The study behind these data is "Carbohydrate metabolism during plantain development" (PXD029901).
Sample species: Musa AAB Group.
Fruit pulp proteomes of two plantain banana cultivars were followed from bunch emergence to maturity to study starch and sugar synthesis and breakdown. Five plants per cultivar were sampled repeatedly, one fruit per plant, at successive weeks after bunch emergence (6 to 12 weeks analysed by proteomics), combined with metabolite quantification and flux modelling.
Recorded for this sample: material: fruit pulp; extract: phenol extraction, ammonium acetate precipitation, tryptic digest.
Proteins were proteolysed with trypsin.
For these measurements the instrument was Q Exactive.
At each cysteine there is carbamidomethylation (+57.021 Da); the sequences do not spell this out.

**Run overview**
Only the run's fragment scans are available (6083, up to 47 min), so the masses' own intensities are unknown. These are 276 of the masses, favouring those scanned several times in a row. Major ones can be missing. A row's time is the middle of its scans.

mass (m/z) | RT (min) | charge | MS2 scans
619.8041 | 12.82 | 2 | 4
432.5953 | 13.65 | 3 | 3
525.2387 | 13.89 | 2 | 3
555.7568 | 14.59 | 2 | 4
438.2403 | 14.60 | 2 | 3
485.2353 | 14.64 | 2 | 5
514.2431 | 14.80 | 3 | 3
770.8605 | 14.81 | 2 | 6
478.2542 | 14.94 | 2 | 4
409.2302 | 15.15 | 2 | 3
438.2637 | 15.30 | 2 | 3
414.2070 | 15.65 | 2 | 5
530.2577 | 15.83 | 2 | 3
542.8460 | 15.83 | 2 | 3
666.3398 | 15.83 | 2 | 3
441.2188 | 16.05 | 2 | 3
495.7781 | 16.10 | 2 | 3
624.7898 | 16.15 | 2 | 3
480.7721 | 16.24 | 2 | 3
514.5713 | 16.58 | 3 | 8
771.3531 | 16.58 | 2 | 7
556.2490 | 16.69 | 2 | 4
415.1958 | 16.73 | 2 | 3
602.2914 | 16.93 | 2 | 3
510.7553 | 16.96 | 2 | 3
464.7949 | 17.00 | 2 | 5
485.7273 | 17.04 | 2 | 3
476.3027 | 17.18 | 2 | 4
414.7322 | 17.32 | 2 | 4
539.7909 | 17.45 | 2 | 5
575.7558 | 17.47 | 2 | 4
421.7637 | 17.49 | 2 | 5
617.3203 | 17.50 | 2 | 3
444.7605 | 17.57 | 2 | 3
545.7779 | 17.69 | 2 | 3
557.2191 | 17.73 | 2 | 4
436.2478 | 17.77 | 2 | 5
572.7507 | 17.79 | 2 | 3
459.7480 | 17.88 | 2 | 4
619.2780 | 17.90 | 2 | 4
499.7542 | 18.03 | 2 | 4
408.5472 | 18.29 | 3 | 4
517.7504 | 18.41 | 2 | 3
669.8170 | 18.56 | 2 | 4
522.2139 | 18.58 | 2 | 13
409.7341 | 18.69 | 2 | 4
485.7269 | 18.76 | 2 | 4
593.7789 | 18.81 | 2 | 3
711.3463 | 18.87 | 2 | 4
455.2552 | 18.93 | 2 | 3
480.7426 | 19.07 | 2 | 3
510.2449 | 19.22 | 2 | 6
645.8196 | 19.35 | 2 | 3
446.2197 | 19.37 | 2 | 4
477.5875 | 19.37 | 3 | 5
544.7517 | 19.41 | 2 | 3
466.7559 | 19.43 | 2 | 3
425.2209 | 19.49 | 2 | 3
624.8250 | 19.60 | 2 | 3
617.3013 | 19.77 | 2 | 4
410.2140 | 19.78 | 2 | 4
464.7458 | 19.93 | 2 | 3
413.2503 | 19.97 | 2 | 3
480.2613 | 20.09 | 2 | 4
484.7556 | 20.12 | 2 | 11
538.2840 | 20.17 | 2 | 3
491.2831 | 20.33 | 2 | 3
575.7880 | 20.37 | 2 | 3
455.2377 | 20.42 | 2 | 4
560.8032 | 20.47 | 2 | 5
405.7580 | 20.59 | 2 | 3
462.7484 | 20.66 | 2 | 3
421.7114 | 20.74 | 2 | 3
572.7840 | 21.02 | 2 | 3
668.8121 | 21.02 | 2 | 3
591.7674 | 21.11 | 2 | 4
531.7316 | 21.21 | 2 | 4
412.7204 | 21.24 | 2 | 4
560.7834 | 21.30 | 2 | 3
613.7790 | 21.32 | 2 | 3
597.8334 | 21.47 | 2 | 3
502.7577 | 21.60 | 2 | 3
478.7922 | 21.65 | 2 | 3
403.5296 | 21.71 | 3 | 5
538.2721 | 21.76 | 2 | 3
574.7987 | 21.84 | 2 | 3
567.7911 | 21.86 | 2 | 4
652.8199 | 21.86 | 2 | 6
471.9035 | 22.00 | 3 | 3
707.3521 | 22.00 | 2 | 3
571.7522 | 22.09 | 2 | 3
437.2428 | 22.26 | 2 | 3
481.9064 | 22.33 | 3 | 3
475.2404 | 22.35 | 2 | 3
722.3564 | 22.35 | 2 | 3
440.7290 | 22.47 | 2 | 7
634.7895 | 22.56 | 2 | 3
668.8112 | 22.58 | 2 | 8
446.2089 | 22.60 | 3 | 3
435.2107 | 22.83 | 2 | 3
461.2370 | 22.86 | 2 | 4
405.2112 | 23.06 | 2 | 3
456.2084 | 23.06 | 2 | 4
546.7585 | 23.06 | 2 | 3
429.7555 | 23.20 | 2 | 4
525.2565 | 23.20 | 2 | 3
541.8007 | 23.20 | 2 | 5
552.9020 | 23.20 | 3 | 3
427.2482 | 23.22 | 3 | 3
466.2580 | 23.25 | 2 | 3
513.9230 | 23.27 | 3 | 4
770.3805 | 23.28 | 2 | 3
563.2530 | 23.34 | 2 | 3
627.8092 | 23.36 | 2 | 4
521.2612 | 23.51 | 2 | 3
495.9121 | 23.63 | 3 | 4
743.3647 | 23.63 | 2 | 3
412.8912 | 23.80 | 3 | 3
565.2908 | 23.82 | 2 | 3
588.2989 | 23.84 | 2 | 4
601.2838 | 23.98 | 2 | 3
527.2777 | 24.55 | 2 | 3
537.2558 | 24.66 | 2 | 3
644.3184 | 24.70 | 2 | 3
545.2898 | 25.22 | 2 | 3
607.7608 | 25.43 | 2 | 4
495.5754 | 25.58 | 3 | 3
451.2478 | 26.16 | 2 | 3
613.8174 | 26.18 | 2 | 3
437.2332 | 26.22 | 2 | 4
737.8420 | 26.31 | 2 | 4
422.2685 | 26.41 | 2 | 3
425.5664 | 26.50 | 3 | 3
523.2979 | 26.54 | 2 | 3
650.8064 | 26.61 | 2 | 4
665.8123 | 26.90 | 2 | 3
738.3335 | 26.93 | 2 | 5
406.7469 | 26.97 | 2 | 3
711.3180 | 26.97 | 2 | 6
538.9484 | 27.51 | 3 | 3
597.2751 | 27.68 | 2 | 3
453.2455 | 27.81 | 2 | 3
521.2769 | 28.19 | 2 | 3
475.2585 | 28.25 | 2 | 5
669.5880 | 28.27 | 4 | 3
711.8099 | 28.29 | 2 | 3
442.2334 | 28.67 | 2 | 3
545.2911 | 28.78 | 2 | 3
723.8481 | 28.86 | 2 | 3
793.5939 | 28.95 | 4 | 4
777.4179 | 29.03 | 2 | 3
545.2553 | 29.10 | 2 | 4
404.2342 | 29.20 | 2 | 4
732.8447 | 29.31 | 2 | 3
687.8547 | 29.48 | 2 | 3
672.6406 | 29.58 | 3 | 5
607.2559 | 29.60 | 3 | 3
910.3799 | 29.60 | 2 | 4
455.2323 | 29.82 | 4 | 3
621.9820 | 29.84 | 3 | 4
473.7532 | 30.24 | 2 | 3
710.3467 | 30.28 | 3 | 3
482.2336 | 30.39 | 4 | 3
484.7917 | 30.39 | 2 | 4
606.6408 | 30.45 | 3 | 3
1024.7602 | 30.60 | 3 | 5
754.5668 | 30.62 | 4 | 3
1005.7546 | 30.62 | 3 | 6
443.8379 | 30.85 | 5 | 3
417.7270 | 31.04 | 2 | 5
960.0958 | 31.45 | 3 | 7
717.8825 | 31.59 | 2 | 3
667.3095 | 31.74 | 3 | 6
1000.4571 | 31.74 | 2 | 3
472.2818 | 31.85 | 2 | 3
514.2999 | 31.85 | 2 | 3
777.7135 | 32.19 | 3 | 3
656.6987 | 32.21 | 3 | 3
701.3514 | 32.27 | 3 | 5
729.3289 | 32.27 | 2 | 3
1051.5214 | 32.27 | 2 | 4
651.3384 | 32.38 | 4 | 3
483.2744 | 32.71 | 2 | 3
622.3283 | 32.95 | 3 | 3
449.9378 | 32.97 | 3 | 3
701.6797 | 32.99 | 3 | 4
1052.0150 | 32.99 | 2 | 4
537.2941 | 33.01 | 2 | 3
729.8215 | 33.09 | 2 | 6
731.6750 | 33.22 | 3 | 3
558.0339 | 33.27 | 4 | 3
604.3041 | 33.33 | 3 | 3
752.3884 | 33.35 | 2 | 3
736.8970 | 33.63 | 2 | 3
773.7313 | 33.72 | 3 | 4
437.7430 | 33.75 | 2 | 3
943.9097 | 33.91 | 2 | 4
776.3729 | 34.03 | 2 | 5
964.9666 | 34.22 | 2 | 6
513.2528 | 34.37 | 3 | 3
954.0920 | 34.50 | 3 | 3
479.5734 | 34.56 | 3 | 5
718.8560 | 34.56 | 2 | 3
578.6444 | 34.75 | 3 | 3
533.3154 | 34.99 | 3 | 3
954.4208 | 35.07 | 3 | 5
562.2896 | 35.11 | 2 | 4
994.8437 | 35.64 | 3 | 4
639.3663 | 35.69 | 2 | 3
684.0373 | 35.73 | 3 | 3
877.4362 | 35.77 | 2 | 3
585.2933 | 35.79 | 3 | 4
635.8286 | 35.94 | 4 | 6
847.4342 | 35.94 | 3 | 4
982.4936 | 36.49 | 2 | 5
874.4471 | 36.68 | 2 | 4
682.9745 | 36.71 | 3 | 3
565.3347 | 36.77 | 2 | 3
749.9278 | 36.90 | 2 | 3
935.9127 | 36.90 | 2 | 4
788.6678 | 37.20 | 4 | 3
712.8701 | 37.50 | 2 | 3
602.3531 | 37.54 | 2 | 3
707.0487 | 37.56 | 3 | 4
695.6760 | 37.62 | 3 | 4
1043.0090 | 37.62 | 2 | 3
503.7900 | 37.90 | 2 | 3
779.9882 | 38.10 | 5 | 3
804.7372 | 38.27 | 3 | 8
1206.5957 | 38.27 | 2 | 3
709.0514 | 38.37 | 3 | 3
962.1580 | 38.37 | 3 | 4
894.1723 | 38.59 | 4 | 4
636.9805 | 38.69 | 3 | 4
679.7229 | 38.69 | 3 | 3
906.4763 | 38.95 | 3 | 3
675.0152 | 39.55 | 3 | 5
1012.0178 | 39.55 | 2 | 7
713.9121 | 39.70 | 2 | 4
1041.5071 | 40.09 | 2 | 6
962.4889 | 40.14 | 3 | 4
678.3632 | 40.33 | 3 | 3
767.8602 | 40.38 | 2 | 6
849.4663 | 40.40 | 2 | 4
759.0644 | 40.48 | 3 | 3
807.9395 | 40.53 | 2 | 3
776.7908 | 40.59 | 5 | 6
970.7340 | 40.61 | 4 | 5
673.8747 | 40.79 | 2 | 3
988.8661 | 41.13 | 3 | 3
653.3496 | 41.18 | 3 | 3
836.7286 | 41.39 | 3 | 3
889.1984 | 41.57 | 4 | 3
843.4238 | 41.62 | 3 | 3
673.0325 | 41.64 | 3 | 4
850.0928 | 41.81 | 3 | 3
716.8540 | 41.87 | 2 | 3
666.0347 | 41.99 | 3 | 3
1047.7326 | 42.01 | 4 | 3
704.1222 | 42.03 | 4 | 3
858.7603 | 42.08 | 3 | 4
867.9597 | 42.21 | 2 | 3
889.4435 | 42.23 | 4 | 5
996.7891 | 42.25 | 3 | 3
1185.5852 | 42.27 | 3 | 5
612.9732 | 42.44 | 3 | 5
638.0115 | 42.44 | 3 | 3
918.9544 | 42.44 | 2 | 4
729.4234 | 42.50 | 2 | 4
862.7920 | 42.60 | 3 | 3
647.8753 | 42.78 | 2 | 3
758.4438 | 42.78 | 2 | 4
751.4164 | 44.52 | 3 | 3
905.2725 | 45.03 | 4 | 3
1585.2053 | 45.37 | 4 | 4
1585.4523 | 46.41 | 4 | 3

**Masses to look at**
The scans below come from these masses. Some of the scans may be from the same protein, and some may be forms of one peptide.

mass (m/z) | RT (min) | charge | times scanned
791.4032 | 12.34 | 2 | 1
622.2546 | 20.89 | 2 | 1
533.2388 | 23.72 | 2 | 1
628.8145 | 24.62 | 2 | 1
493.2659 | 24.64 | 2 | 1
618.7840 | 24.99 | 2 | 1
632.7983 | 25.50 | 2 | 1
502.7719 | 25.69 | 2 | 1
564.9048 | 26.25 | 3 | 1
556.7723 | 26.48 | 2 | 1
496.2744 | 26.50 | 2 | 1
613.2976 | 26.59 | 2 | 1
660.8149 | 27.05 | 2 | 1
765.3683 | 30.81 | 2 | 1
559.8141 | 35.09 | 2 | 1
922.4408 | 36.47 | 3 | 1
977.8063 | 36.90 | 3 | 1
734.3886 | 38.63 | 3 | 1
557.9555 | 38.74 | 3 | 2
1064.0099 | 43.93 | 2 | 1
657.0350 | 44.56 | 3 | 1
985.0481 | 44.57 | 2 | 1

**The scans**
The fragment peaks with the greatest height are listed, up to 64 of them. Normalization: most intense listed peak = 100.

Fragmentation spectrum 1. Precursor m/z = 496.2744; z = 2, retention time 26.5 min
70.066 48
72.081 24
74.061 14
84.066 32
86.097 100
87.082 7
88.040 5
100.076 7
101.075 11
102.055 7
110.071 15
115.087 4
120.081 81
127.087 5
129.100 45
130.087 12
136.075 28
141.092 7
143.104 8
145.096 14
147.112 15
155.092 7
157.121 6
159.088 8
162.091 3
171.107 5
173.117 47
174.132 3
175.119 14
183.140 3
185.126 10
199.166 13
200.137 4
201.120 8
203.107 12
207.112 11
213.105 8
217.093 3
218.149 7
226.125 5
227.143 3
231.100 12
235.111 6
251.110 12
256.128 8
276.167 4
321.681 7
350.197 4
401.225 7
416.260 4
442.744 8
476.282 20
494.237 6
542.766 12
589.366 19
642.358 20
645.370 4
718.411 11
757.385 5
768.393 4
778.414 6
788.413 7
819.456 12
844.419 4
Peptide: ATTELSLTR - 99%
Peak assignments: imm(L/I) at 86.097 | y4 at 476.282 | y5 at 589.366 | a2 at 145.096 | imm(T) at 74.061 | y1 at 175.119 | y7 at 819.456 | y6 at 718.411 | b3-H2O at 256.128 | imm(E) at 102.055 | y7-H2O++ at 401.225 | y2 at 276.167

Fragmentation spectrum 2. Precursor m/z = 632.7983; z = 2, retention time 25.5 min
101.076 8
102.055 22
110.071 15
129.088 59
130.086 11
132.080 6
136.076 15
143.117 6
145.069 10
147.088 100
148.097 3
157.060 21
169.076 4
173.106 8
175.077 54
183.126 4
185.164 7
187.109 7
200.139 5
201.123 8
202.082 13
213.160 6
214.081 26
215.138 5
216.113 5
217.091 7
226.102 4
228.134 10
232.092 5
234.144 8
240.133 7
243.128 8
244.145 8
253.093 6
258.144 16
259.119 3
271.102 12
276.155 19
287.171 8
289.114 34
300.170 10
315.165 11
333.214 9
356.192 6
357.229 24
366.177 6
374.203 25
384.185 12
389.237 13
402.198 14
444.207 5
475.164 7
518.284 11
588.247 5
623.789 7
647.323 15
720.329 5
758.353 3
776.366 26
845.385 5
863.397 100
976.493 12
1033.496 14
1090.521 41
Peptide: SSGGLSEEEIEK - 99%
Peak assignments: y7 at 863.397 | y10 at 1090.521 | b4 at 289.114 | b3-H2O at 214.081 | y6 at 776.366 | a5 at 374.203 | imm(E) at 102.055 | b2-H2O at 157.060 | y2 at 276.155 | y2-H2O at 258.144 | y5 at 647.323 | b5 at 402.198 | y9 at 1033.496 | internal-SGG at 202.082 | y3 at 389.237 | b5-H2O at 384.185 | b4-H2O at 271.102 | y8 at 976.493 | y4 at 518.284 | y1-NH3 at 130.086 | internal-SGGL at 315.165 | internal-GGL at 228.134 | internal-LS at 201.123 | internal-SEEE at 475.164 | precursor-H2O++ at 623.789 | y7-H2O at 845.385 | b3 at 232.092 | y6-H2O at 758.353

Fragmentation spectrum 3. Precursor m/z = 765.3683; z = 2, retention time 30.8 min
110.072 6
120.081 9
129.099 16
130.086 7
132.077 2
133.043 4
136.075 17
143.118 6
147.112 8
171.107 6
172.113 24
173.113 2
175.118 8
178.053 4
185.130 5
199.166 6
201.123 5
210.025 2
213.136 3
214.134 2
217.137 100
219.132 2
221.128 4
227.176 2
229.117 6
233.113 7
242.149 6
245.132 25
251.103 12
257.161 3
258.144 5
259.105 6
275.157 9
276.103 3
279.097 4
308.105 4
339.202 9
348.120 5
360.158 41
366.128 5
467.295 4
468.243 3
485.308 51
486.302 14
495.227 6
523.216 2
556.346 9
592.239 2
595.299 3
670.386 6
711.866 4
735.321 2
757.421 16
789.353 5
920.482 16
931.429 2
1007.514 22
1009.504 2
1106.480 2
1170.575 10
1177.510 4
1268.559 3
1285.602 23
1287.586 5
Peptide: MIDYSYSNAPLQK - 99%
Peak assignments: a2 at 217.137 | y4 at 485.308 | b3 at 360.158 | b2 at 245.132 | y11 at 1285.602 | y9 at 1007.514 | imm(Y) at 136.075 | y8 at 920.482 | y7 at 757.421 | internal-YS at 251.103 | y10 at 1170.575 | y5 at 556.346 | internal-PLQ at 339.202 | y1 at 147.112 | y1-NH3 at 130.086 | internal-ID at 229.117 | a4 at 495.227 | y6 at 670.386 | internal-LQ at 242.149 | y2-NH3 at 258.144 | internal-DYS at 366.128 | internal-ID-CO at 201.123 | internal-DYS-H2O at 348.120 | y4-H2O at 467.295 | internal-DY at 279.097 | y2-H2O at 257.161 | b4 at 523.216 | b5-H2O at 592.239

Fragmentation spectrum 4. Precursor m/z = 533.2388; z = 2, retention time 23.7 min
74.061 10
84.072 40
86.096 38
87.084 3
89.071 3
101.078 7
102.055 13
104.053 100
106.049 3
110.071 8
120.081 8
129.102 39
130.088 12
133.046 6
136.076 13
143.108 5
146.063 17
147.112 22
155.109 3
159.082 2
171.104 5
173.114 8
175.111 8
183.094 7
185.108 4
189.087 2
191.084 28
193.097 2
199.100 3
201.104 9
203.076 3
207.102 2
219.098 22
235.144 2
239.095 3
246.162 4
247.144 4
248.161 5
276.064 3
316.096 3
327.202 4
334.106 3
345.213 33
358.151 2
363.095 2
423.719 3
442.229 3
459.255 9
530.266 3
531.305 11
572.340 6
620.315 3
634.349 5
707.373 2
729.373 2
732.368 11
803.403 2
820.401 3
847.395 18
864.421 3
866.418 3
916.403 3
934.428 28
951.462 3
Peptide: MSDCLNPTK - 99%
Peak assignments: imm(M) at 104.053 | y1-H2O at 129.102 | imm(L/I) at 86.096 | y3 at 345.213 | y8 at 934.428 | a2 at 191.084 | y1 at 147.112 | y7 at 847.395 | y1-NH3 at 130.088 | y6 at 732.368 | imm(T) at 74.061 | y4 at 459.255 | y5 at 572.340 | y2 at 248.161 | y3-H2O at 327.202 | b3 at 334.106 | b3-H2O at 316.096 | y4-NH3 at 442.229 | internal-DC at 276.064 | internal-SDC at 363.095

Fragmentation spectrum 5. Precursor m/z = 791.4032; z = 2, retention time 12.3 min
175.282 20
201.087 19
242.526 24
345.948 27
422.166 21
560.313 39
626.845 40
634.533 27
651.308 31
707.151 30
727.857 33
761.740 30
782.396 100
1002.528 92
Peptide: EAELHAQKDQERK - 75%; EAEIHAQKDQERK - 10%
Mass alone cannot separate the I and L versions.
Peak assignments (first sequence): precursor-H2O++ at 782.396 | y8 at 1002.528 | y10++ at 626.845 | y4 at 560.313 | b6 at 651.308 | b2 at 201.087

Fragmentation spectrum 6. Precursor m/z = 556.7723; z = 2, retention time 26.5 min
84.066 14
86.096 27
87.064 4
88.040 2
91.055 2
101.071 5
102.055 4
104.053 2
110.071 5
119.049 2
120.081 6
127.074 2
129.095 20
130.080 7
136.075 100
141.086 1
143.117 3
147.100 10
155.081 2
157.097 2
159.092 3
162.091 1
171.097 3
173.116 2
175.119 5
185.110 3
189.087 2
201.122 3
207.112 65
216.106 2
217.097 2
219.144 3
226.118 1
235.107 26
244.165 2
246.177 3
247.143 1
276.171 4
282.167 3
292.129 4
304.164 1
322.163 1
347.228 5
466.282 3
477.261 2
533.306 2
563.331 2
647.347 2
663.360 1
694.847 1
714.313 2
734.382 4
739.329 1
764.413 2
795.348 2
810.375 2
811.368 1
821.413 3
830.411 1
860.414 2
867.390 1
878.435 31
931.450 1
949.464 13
Peptide: YAGSSNWTVK - 99%
Peak assignments: imm(Y) at 136.075 | a2 at 207.112 | y8 at 878.435 | b2 at 235.107 | y9 at 949.464 | y3 at 347.228 | y6 at 734.382 | b3 at 292.129 | y7 at 821.413 | imm(W) at 159.092 | y2 at 246.177 | internal-TV at 201.122 | b2-H2O at 217.097 | y5 at 647.347 | y4 at 533.306

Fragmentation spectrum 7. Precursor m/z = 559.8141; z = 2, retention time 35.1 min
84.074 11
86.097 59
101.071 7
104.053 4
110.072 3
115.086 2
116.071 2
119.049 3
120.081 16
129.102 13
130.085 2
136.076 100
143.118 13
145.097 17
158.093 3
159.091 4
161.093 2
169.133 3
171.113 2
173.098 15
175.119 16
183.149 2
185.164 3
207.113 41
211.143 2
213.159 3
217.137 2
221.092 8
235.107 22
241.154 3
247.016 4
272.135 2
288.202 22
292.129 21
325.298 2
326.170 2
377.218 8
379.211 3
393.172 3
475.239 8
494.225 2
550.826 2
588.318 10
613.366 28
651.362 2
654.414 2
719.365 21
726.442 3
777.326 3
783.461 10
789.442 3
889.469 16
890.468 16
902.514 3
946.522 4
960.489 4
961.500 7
Peptide: TAYGLPIDLR - 65%; TAYGLPIDIR - 30%
Mass alone cannot separate the I and L versions.
Peak assignments (first sequence): imm(Y) at 136.076 | imm(L/I) at 86.097 | internal-AY-CO at 207.113 | y5 at 613.366 | y2 at 288.202 | internal-AY at 235.107 | a2 at 145.097 | y1 at 175.119 | internal-GL-CO at 143.118 | y7 at 783.461 | internal-YG at 221.092 | y8 at 946.522 | b4 at 393.172 | y6 at 726.442 | y1-NH3 at 158.093 | internal-LP at 211.143 | internal-LP-CO at 183.149 | internal-GL at 171.113

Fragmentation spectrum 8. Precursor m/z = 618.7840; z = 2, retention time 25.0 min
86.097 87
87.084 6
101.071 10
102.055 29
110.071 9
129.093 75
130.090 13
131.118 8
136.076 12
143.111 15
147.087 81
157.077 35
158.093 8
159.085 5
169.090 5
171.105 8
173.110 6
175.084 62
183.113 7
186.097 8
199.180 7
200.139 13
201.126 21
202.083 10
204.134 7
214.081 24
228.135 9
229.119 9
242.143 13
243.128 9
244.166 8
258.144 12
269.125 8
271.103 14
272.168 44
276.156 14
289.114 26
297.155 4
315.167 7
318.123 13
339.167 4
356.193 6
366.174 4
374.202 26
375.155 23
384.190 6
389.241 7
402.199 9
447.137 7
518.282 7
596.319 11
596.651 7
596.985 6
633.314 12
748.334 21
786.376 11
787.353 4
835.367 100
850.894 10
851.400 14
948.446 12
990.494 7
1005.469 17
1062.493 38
Peptide: SSGGLSDDEIEK - 99%
Peak assignments: y7 at 835.367 | imm(L/I) at 86.097 | y10 at 1062.493 | imm(E) at 102.055 | a5 at 374.202 | b4 at 289.114 | b3-H2O at 214.081 | y6 at 748.334 | y9 at 1005.469 | b4-H2O at 271.103 | y2 at 276.156 | y8 at 948.446 | y2-H2O at 258.144 | y5 at 633.314 | internal-SGG at 202.083 | b5 at 402.199 | internal-GGL at 228.135 | y3 at 389.241 | y4 at 518.282 | internal-SGGL at 315.167 | internal-SDDE at 447.137 | b5-H2O at 384.190

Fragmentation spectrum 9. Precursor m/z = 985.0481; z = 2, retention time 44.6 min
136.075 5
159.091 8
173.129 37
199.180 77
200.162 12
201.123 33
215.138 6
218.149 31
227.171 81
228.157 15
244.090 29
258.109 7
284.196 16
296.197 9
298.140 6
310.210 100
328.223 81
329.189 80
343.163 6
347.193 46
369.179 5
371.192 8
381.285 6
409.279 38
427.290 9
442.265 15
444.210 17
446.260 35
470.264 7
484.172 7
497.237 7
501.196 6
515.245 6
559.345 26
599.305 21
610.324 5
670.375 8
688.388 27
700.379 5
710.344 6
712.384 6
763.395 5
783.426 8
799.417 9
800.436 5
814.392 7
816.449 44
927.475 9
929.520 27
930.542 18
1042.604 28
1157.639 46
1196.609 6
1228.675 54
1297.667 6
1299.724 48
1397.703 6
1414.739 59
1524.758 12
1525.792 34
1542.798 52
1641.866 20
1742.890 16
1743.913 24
Peptide: IITVQDAADLIQELVEAK - 99%
Peak assignments: b3-H2O at 310.210 | b2 at 227.171 | b3 at 328.223 | a2 at 199.180 | y13 at 1414.739 | y11 at 1228.675 | y14 at 1542.798 | y12 at 1299.724 | y10 at 1157.639 | y3 at 347.193 | y7 at 816.449 | b4-H2O at 409.279 | y4 at 446.260 | y2-NH3 at 201.123 | y2 at 218.149 | y9 at 1042.604 | y8 at 929.520 | y6 at 688.388 | y5 at 559.345 | y15 at 1641.866 | internal-TVQD at 444.210 | internal-ITVQ at 442.265 | y7-NH3 at 799.417 | b9 at 927.475 | b4 at 427.290 | internal-IQE at 371.192 | b6 at 670.375 | internal-QE at 258.109 | internal-VQD at 343.163 | internal-IT at 215.138 | y13-NH3 at 1397.703 | y14-NH3++ at 763.395

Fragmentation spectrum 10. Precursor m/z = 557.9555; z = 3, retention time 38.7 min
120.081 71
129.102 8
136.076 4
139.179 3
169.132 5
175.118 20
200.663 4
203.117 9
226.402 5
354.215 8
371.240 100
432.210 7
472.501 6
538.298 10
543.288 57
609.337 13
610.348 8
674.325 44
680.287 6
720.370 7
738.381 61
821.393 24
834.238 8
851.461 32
Peptide: HSLSLAELFMGDPVR - 99%
Peak assignments: y3 at 371.240 | imm(F) at 120.081 | b7 at 738.381 | y5 at 543.288 | y6 at 674.325 | b8 at 851.461 | y7 at 821.393 | y1 at 175.118 | b6 at 609.337 | b5 at 538.298 | y3-NH3 at 354.215 | b7-H2O at 720.370

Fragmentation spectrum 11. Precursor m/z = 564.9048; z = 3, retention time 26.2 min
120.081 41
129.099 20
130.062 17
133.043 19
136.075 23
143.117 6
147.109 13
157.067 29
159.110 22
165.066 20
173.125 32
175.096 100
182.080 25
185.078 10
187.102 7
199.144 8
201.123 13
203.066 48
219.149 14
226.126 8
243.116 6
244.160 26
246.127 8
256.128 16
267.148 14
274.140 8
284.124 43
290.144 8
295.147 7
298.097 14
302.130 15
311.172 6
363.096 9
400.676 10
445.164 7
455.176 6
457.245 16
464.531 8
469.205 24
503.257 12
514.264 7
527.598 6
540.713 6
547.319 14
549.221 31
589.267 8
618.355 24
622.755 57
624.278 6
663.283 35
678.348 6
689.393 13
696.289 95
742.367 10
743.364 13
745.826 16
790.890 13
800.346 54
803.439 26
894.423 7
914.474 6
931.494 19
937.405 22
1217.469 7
Peptide: DSVFFCHHCNVDR - 99%
Peak assignments: y10++ at 696.289 | y9++ at 622.755 | y6 at 800.346 | b2 at 203.066 | b3-H2O at 284.124 | imm(F) at 120.081 | y5 at 663.283 | y8++ at 549.221 | y7++ at 469.205 | y7 at 937.405 | imm(C(cam)) at 133.043 | y11++ at 745.826 | internal-CH at 298.097 | y4 at 503.257 | y6++ at 400.676 | a3 at 274.140 | y2 at 290.144 | y10+++ at 464.531 | internal-FCH at 445.164 | y8-NH3++ at 540.713 | internal-FFC at 455.176

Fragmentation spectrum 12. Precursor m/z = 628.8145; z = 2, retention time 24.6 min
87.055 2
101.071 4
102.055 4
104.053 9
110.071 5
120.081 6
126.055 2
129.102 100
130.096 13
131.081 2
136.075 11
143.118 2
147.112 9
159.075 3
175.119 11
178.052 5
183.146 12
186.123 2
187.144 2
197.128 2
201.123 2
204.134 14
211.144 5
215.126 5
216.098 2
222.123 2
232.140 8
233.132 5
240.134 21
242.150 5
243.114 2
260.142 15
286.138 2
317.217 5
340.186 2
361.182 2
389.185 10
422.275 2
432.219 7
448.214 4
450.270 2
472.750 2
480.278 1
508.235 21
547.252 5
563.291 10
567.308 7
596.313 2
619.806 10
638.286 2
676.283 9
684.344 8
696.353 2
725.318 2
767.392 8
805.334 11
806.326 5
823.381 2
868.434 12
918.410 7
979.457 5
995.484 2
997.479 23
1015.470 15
Peptide: MKETAESYLGK - 99%
Peak assignments: y1-H2O at 129.102 | y9 at 997.479 | b2 at 260.142 | y2 at 204.134 | y8 at 868.434 | imm(Y) at 136.075 | b3 at 389.185 | y10++ at 563.291 | precursor-H2O++ at 619.806 | imm(M) at 104.053 | y1 at 147.112 | y7 at 767.392 | y5 at 567.308 | y3 at 317.217 | b10-NH3++ at 547.252 | y9-H2O at 979.457 | imm(E) at 102.055 | y6 at 696.353 | y2-H2O at 186.123 | b2-NH3 at 243.114 | y4 at 480.278

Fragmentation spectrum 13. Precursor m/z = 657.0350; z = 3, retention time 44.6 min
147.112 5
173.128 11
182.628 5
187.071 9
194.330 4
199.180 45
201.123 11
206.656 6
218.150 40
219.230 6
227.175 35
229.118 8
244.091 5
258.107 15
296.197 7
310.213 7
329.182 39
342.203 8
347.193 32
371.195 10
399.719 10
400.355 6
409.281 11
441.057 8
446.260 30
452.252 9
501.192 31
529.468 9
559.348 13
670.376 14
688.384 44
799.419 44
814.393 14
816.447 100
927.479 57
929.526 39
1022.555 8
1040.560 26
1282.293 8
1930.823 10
Same neutral mass as scan 9, in a different charge state and at about the same time. Recurring here: scan 9's b9, y2, y3, y4, y5, y6, y7 and y8.
Peptide: IITVQDAADLIQELVEAK - 99%
Peak assignments: y7 at 816.447 | b9 at 927.479 | a2 at 199.180 | y6 at 688.384 | y7-NH3 at 799.419 | y2 at 218.150 | y3-H2O at 329.182 | y8 at 929.526 | b2 at 227.175 | y3 at 347.193 | y4 at 446.260 | b10 at 1040.560 | internal-QE at 258.107 | b6 at 670.376 | y5 at 559.348 | b4-H2O at 409.281 | y2-NH3 at 201.123 | internal-IQE at 371.195 | y7-H2O++ at 399.719 | internal-DA at 187.071 | internal-DL at 229.118 | b10-H2O at 1022.555 | internal-DLI at 342.203 | b3-H2O at 310.213 | internal-QD at 244.091 | y1 at 147.112

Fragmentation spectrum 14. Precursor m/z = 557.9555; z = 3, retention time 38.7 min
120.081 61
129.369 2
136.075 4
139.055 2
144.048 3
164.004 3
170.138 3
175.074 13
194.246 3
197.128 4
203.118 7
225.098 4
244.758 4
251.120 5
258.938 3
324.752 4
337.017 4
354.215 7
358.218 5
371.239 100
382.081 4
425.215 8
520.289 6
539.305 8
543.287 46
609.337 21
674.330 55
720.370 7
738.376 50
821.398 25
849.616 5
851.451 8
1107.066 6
Same precursor as scan 10 and at about the same time. Shared peaks include that scan's b6, b7, b8, y3, y5, y6 and y7.
Peptide: HSLSLAELFMGDPVR - 99%
Peak assignments: y3 at 371.239 | imm(F) at 120.081 | y6 at 674.330 | b7 at 738.376 | y5 at 543.287 | y7 at 821.398 | b6 at 609.337 | b8 at 851.451 | b4 at 425.215 | b7-H2O at 720.370 | y3-NH3 at 354.215 | b5-H2O at 520.289 | b2 at 225.098 | internal-PV at 197.128

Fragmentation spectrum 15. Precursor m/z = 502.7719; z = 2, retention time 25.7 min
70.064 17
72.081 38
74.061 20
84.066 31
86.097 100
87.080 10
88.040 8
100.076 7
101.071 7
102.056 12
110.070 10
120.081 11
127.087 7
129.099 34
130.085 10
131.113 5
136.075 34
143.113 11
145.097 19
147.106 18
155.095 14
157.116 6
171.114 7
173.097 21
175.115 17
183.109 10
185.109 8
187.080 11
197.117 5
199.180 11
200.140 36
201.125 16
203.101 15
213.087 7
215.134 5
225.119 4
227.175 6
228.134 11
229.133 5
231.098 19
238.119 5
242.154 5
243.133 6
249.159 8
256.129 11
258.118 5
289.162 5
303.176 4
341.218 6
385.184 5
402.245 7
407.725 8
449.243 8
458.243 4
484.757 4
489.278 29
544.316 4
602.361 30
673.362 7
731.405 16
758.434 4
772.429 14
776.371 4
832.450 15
Peptide: ATTELSLNR - 99%
Peak assignments: imm(L/I) at 86.097 | y5 at 602.361 | y4 at 489.278 | imm(T) at 74.061 | a2 at 145.097 | y6 at 731.405 | y7 at 832.450 | imm(E) at 102.056 | b3-H2O at 256.129 | y7-H2O++ at 407.725 | y3 at 402.245 | y2 at 289.162 | y8-H2O++ at 458.243

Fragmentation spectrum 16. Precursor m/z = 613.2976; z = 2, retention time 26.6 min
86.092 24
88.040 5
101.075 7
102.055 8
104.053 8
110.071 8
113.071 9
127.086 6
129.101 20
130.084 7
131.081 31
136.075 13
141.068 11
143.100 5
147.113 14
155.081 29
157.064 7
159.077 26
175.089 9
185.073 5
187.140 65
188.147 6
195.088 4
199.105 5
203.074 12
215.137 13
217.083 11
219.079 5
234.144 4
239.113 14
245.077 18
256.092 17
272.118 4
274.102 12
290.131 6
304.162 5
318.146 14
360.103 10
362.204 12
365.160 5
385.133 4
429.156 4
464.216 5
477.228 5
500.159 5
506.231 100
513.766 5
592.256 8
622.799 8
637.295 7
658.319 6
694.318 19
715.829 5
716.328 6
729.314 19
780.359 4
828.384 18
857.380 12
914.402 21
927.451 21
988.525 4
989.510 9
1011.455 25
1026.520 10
Peptide: TIPGYGGGMSSAK - 99%
Peak assignments: y11++ at 506.231 | y11 at 1011.455 | y10 at 914.402 | y1-H2O at 129.101 | y8 at 694.318 | internal-PGY at 318.146 | y1 at 147.113 | b2 at 215.137 | imm(Y) at 136.075 | y9 at 857.380 | imm(M) at 104.053 | y1-NH3 at 130.084 | y7 at 637.295

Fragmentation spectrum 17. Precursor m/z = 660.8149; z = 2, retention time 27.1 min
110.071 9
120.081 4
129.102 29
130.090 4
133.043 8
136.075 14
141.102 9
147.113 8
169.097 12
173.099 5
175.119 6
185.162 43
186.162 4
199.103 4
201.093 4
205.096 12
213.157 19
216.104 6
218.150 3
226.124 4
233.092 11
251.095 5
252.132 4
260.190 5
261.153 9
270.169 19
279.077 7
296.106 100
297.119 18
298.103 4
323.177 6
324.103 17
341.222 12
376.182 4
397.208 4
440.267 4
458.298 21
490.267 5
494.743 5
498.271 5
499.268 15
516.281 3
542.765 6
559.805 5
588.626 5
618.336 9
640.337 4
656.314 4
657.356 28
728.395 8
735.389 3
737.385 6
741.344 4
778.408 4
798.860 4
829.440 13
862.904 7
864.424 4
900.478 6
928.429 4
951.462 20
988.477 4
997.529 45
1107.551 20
Peptide: CYPATAPALDNK - 99%
Peak assignments: a2 at 296.106 | y10 at 997.529 | y1-H2O at 129.102 | y6 at 657.356 | b2 at 324.103 | y10++ at 499.268 | imm(Y) at 136.075 | y8 at 829.440 | internal-PA at 169.097 | internal-PA-CO at 141.102 | y2 at 261.153 | a1 at 133.043 | y7 at 728.395 | y1 at 147.113 | y9 at 900.478 | y10-H2O++ at 490.267 | internal-PALD at 397.208 | y3 at 376.182

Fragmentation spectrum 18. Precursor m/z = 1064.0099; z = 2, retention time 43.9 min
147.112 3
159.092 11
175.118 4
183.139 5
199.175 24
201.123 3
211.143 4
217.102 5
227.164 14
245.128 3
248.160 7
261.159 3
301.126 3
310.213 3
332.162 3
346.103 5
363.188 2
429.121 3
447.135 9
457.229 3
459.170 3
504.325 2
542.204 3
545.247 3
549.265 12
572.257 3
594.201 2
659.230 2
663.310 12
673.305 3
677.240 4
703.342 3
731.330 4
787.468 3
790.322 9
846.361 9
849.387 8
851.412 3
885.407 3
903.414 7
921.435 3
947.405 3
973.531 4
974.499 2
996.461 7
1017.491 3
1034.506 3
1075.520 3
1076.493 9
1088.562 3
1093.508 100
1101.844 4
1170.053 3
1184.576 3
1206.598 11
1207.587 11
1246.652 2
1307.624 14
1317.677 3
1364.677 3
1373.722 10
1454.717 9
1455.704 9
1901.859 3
Peptide: LIDDDTFTIPFWNWDTK - 99%
Peak assignments: y8 at 1093.508 | y10 at 1307.624 | y5 at 663.310 | y4 at 549.265 | imm(W) at 159.092 | y9 at 1206.598 | y8-NH3 at 1076.493 | internal-DDDT at 447.135 | y11 at 1454.717 | internal-PFWNWD at 846.361 | y6 at 849.387 | b8-H2O at 903.414 | y7 at 996.461 | y2 at 248.160 | internal-IP at 211.143 | internal-PFWNW at 731.330 | b6 at 673.305 | internal-PF at 245.128 | internal-IDDD at 459.170 | b8 at 921.435 | b4 at 457.229 | b9 at 1034.506 | y1 at 147.112 | b5 at 572.257 | y3 at 363.188

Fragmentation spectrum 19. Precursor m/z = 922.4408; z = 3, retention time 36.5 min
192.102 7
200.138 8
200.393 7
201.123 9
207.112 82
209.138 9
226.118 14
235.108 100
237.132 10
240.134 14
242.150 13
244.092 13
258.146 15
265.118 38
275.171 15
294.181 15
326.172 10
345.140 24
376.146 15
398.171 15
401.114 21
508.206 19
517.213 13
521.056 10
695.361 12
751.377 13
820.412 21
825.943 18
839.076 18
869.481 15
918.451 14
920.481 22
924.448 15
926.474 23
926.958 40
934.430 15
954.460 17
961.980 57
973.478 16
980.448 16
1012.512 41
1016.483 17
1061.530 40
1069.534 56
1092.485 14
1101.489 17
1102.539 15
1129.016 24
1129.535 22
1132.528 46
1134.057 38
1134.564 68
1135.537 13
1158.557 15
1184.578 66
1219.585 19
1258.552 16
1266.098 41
Peptide: YAYTENTASDSEIIRENLCFIQK - 90%
Peak assignments: b2 at 235.108 | a2 at 207.112 | y19++ isotope at 1134.564 | y20++ at 1184.578 | y16++ at 961.980 | y18++ at 1069.534 | y21++ at 1266.098 | y17++ at 1012.512 | internal-YT at 265.118 | y19++ at 1134.057 | internal-TEN at 345.140 | y15++ at 926.474 | internal-YTEN at 508.206 | y2 at 275.171 | b3 at 398.171 | y2-NH3 at 258.146 | internal-IQ at 242.150 | internal-EN at 244.092 | y5 at 695.361

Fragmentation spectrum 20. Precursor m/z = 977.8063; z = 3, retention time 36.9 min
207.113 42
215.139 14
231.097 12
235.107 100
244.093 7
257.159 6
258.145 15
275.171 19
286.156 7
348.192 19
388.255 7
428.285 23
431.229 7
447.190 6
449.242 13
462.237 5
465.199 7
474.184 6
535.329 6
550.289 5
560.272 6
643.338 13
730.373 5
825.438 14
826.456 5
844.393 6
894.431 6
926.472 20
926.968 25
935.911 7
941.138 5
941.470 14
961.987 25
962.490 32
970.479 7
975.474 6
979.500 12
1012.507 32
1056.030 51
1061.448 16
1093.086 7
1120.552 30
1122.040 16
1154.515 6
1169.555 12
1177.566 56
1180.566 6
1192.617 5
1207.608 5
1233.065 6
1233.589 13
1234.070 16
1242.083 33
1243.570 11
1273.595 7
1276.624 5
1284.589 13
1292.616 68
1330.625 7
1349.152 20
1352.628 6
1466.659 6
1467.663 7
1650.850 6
Peptide: YAITENESTASDSEIIRENLCFIQK - 99%
Peak assignments: b2 at 235.107 | y22++ at 1292.616 | y20++ at 1177.566 | y18++ at 1056.030 | a2 at 207.113 | y21++ at 1242.083 | y17++ at 1012.507 | y16++ isotope at 962.490 | y19++ at 1120.552 | y16++ at 961.987 | y15++ isotope at 926.968 | y23++ at 1349.152 | y15++ at 926.472 | b3 at 348.192 | y2 at 275.171 | y2-NH3 at 258.145 | internal-IT at 215.139 | y13++ at 825.438 | y21-NH3++ at 1233.589 | b4 at 449.242 | internal-TE at 231.097 | internal-EN at 244.093 | b4-H2O at 431.229 | y3 at 388.255 | b5-H2O at 560.272 | y2-H2O at 257.159 | internal-TENE at 474.184 | y4 at 535.329 | y9 at 1207.608

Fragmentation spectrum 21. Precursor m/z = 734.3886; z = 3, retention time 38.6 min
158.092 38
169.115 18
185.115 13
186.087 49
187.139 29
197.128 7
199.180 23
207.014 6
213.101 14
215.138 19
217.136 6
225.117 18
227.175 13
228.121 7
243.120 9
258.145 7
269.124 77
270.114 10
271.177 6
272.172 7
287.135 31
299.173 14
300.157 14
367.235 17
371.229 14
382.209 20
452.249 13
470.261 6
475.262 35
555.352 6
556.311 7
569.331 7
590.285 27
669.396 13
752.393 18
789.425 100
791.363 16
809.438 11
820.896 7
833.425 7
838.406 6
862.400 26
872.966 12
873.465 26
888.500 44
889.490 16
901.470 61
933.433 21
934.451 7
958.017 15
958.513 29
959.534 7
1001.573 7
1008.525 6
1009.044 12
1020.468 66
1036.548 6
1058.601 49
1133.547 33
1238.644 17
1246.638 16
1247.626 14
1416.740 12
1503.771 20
Peptide: no reliable match

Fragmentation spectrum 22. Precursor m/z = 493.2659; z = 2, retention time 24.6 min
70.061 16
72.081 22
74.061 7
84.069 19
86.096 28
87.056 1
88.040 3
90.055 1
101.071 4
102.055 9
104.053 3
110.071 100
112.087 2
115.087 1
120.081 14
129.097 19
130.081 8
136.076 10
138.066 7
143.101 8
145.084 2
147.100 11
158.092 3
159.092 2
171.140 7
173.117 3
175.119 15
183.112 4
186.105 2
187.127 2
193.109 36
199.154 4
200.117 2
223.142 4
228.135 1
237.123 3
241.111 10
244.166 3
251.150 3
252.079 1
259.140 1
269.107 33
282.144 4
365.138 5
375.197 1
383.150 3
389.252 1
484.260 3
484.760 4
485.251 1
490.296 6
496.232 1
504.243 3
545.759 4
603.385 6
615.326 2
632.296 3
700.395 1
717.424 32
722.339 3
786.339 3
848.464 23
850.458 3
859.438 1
Peptide: HMNITLTR - 99%
Peak assignments: imm(H) at 110.071 | b2 at 269.107 | y6 at 717.424 | imm(L/I) at 86.096 | y7 at 848.464 | y1 at 175.119 | a2 at 241.111 | imm(T) at 74.061 | y4 at 490.296 | y5 at 603.385 | b3-H2O at 365.138 | precursor-NH3++ at 484.760 | imm(M) at 104.053 | precursor-H2O++ at 484.260 | b3 at 383.150 | y1-NH3 at 158.092 | imm(R-NH3) at 112.087 | imm(N) at 87.056 | y6-NH3 at 700.395 | y2-NH3 at 259.140 | y3 at 389.252 | b4 at 496.232 | internal-NI at 228.135

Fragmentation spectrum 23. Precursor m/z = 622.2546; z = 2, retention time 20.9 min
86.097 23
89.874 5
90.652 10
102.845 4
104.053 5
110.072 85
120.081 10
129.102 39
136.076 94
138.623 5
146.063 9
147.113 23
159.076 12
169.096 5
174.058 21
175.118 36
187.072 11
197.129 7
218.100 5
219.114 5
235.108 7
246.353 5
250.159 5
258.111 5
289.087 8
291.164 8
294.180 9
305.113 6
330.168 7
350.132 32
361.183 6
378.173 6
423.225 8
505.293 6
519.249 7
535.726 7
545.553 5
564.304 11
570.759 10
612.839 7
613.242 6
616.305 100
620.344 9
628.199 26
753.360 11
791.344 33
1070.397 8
Peptide: (ac)-MDSDHPASGER - 99%
Peak assignments: y6 at 616.305 | imm(H) at 110.072 | y1 at 175.118 | b5 at 628.199 | b1 at 174.058 | internal-AS at 159.076 | internal-GE at 187.072 | y7 at 753.360 | a1 at 146.063 | b2 at 289.087 | y5 at 519.249 | y10++ at 535.726 | precursor-H2O++ at 613.242 | y3 at 361.183 | internal-PA at 169.096 | imm(M) at 104.053

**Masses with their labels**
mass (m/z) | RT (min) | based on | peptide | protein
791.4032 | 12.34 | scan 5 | EAELHAQKDQERK (I or L uncertain) | (wild Malaysian banana) hypothetical protein (A0A804IB76)
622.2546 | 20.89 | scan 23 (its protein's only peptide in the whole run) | (ac)-MDSDHPASGER | (wild Malaysian banana) hypothetical protein (A0A804IM13) (rests on one peptide)
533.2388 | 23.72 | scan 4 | MSDCLNPTK | Tyrosinase copper-binding domain-containing protein (A0A804K4K6)
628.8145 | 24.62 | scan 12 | MKETAESYLGK | (wild Malaysian banana) hypothetical protein (A0A804IB76)
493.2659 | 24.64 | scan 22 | HMNITLTR | (wild Malaysian banana) hypothetical protein (A0A804IB76)
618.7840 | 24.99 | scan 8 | SSGGLSDDEIEK | a variant or close relative of (wild Malaysian banana) hypothetical protein (A0A804IB76)
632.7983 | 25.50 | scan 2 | SSGGLSEEEIEK | (wild Malaysian banana) hypothetical protein (A0A804IB76)
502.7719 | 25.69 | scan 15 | ATTELSLNR | a variant or close relative of Tyrosinase copper-binding domain-containing protein (A0A804K4K6)
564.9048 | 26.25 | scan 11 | DSVFFCHHCNVDR | Tyrosinase copper-binding domain-containing protein (A0A804K4K6)
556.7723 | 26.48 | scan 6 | YAGSSNWTVK | enoyl-[acyl-carrier-protein] reductase (NADH) (A0A9E7JD96)
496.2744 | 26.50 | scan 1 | ATTELSLTR | Tyrosinase copper-binding domain-containing protein (A0A804K4K6)
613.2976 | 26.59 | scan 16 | TIPGYGGGMSSAK | enoyl-[acyl-carrier-protein] reductase (NADH) (A0A9E7JD96)
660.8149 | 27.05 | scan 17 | CYPATAPALDNK | Tyrosinase copper-binding domain-containing protein (A0A804K4K6)
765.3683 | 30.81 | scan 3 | MIDYSYSNAPLQK | enoyl-[acyl-carrier-protein] reductase (NADH) (A0A9E7JD96)
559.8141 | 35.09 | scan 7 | TAYGLPIDLR (I or L uncertain) | enoyl-[acyl-carrier-protein] reductase (NADH) (A0A9E7JD96)
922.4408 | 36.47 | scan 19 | YAYTENTASDSEIIRENLCFIQK | Tyrosinase copper-binding domain-containing protein (A0A804K4K6)
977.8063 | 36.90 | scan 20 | YAITENESTASDSEIIRENLCFIQK | a variant or close relative of Tyrosinase copper-binding domain-containing protein (A0A804K4K6)
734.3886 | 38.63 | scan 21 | unknown | -
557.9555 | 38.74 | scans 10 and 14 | HSLSLAELFMGDPVR | Tyrosinase copper-binding domain-containing protein (A0A804K4K6)
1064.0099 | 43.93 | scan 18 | LIDDDTFTIPFWNWDTK | Tyrosinase copper-binding domain-containing protein (A0A804K4K6)
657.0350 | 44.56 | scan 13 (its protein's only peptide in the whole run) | IITVQDAADLIQELVEAK | Acyl carrier protein (A0A804KDW6) (rests on one peptide)
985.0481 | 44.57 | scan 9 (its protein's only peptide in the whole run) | IITVQDAADLIQELVEAK | Acyl carrier protein (A0A804KDW6) (rests on one peptide)

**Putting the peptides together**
- Scans 1, 4, 10, 11, 14, 15, 17, 18, 19 and 20: 9 peptides of Tyrosinase copper-binding domain-containing protein (A0A804K4K6, Musa acuminata) or of its close relatives.
- Scans 2, 5, 8, 12 and 22: 5 peptides of (wild Malaysian banana) hypothetical protein (GSMUA_215050.1, A0A804IB76, Musa acuminata) or of its close relatives.
- Scans 3, 6, 7 and 16: 4 peptides of enoyl-[acyl-carrier-protein] reductase (NADH) (MUK42_09118, A0A9E7JD96, Musa troglodytarum). These scans cover residues 136-145, 236-245, 322-334 and 378-390 of its 439 residues.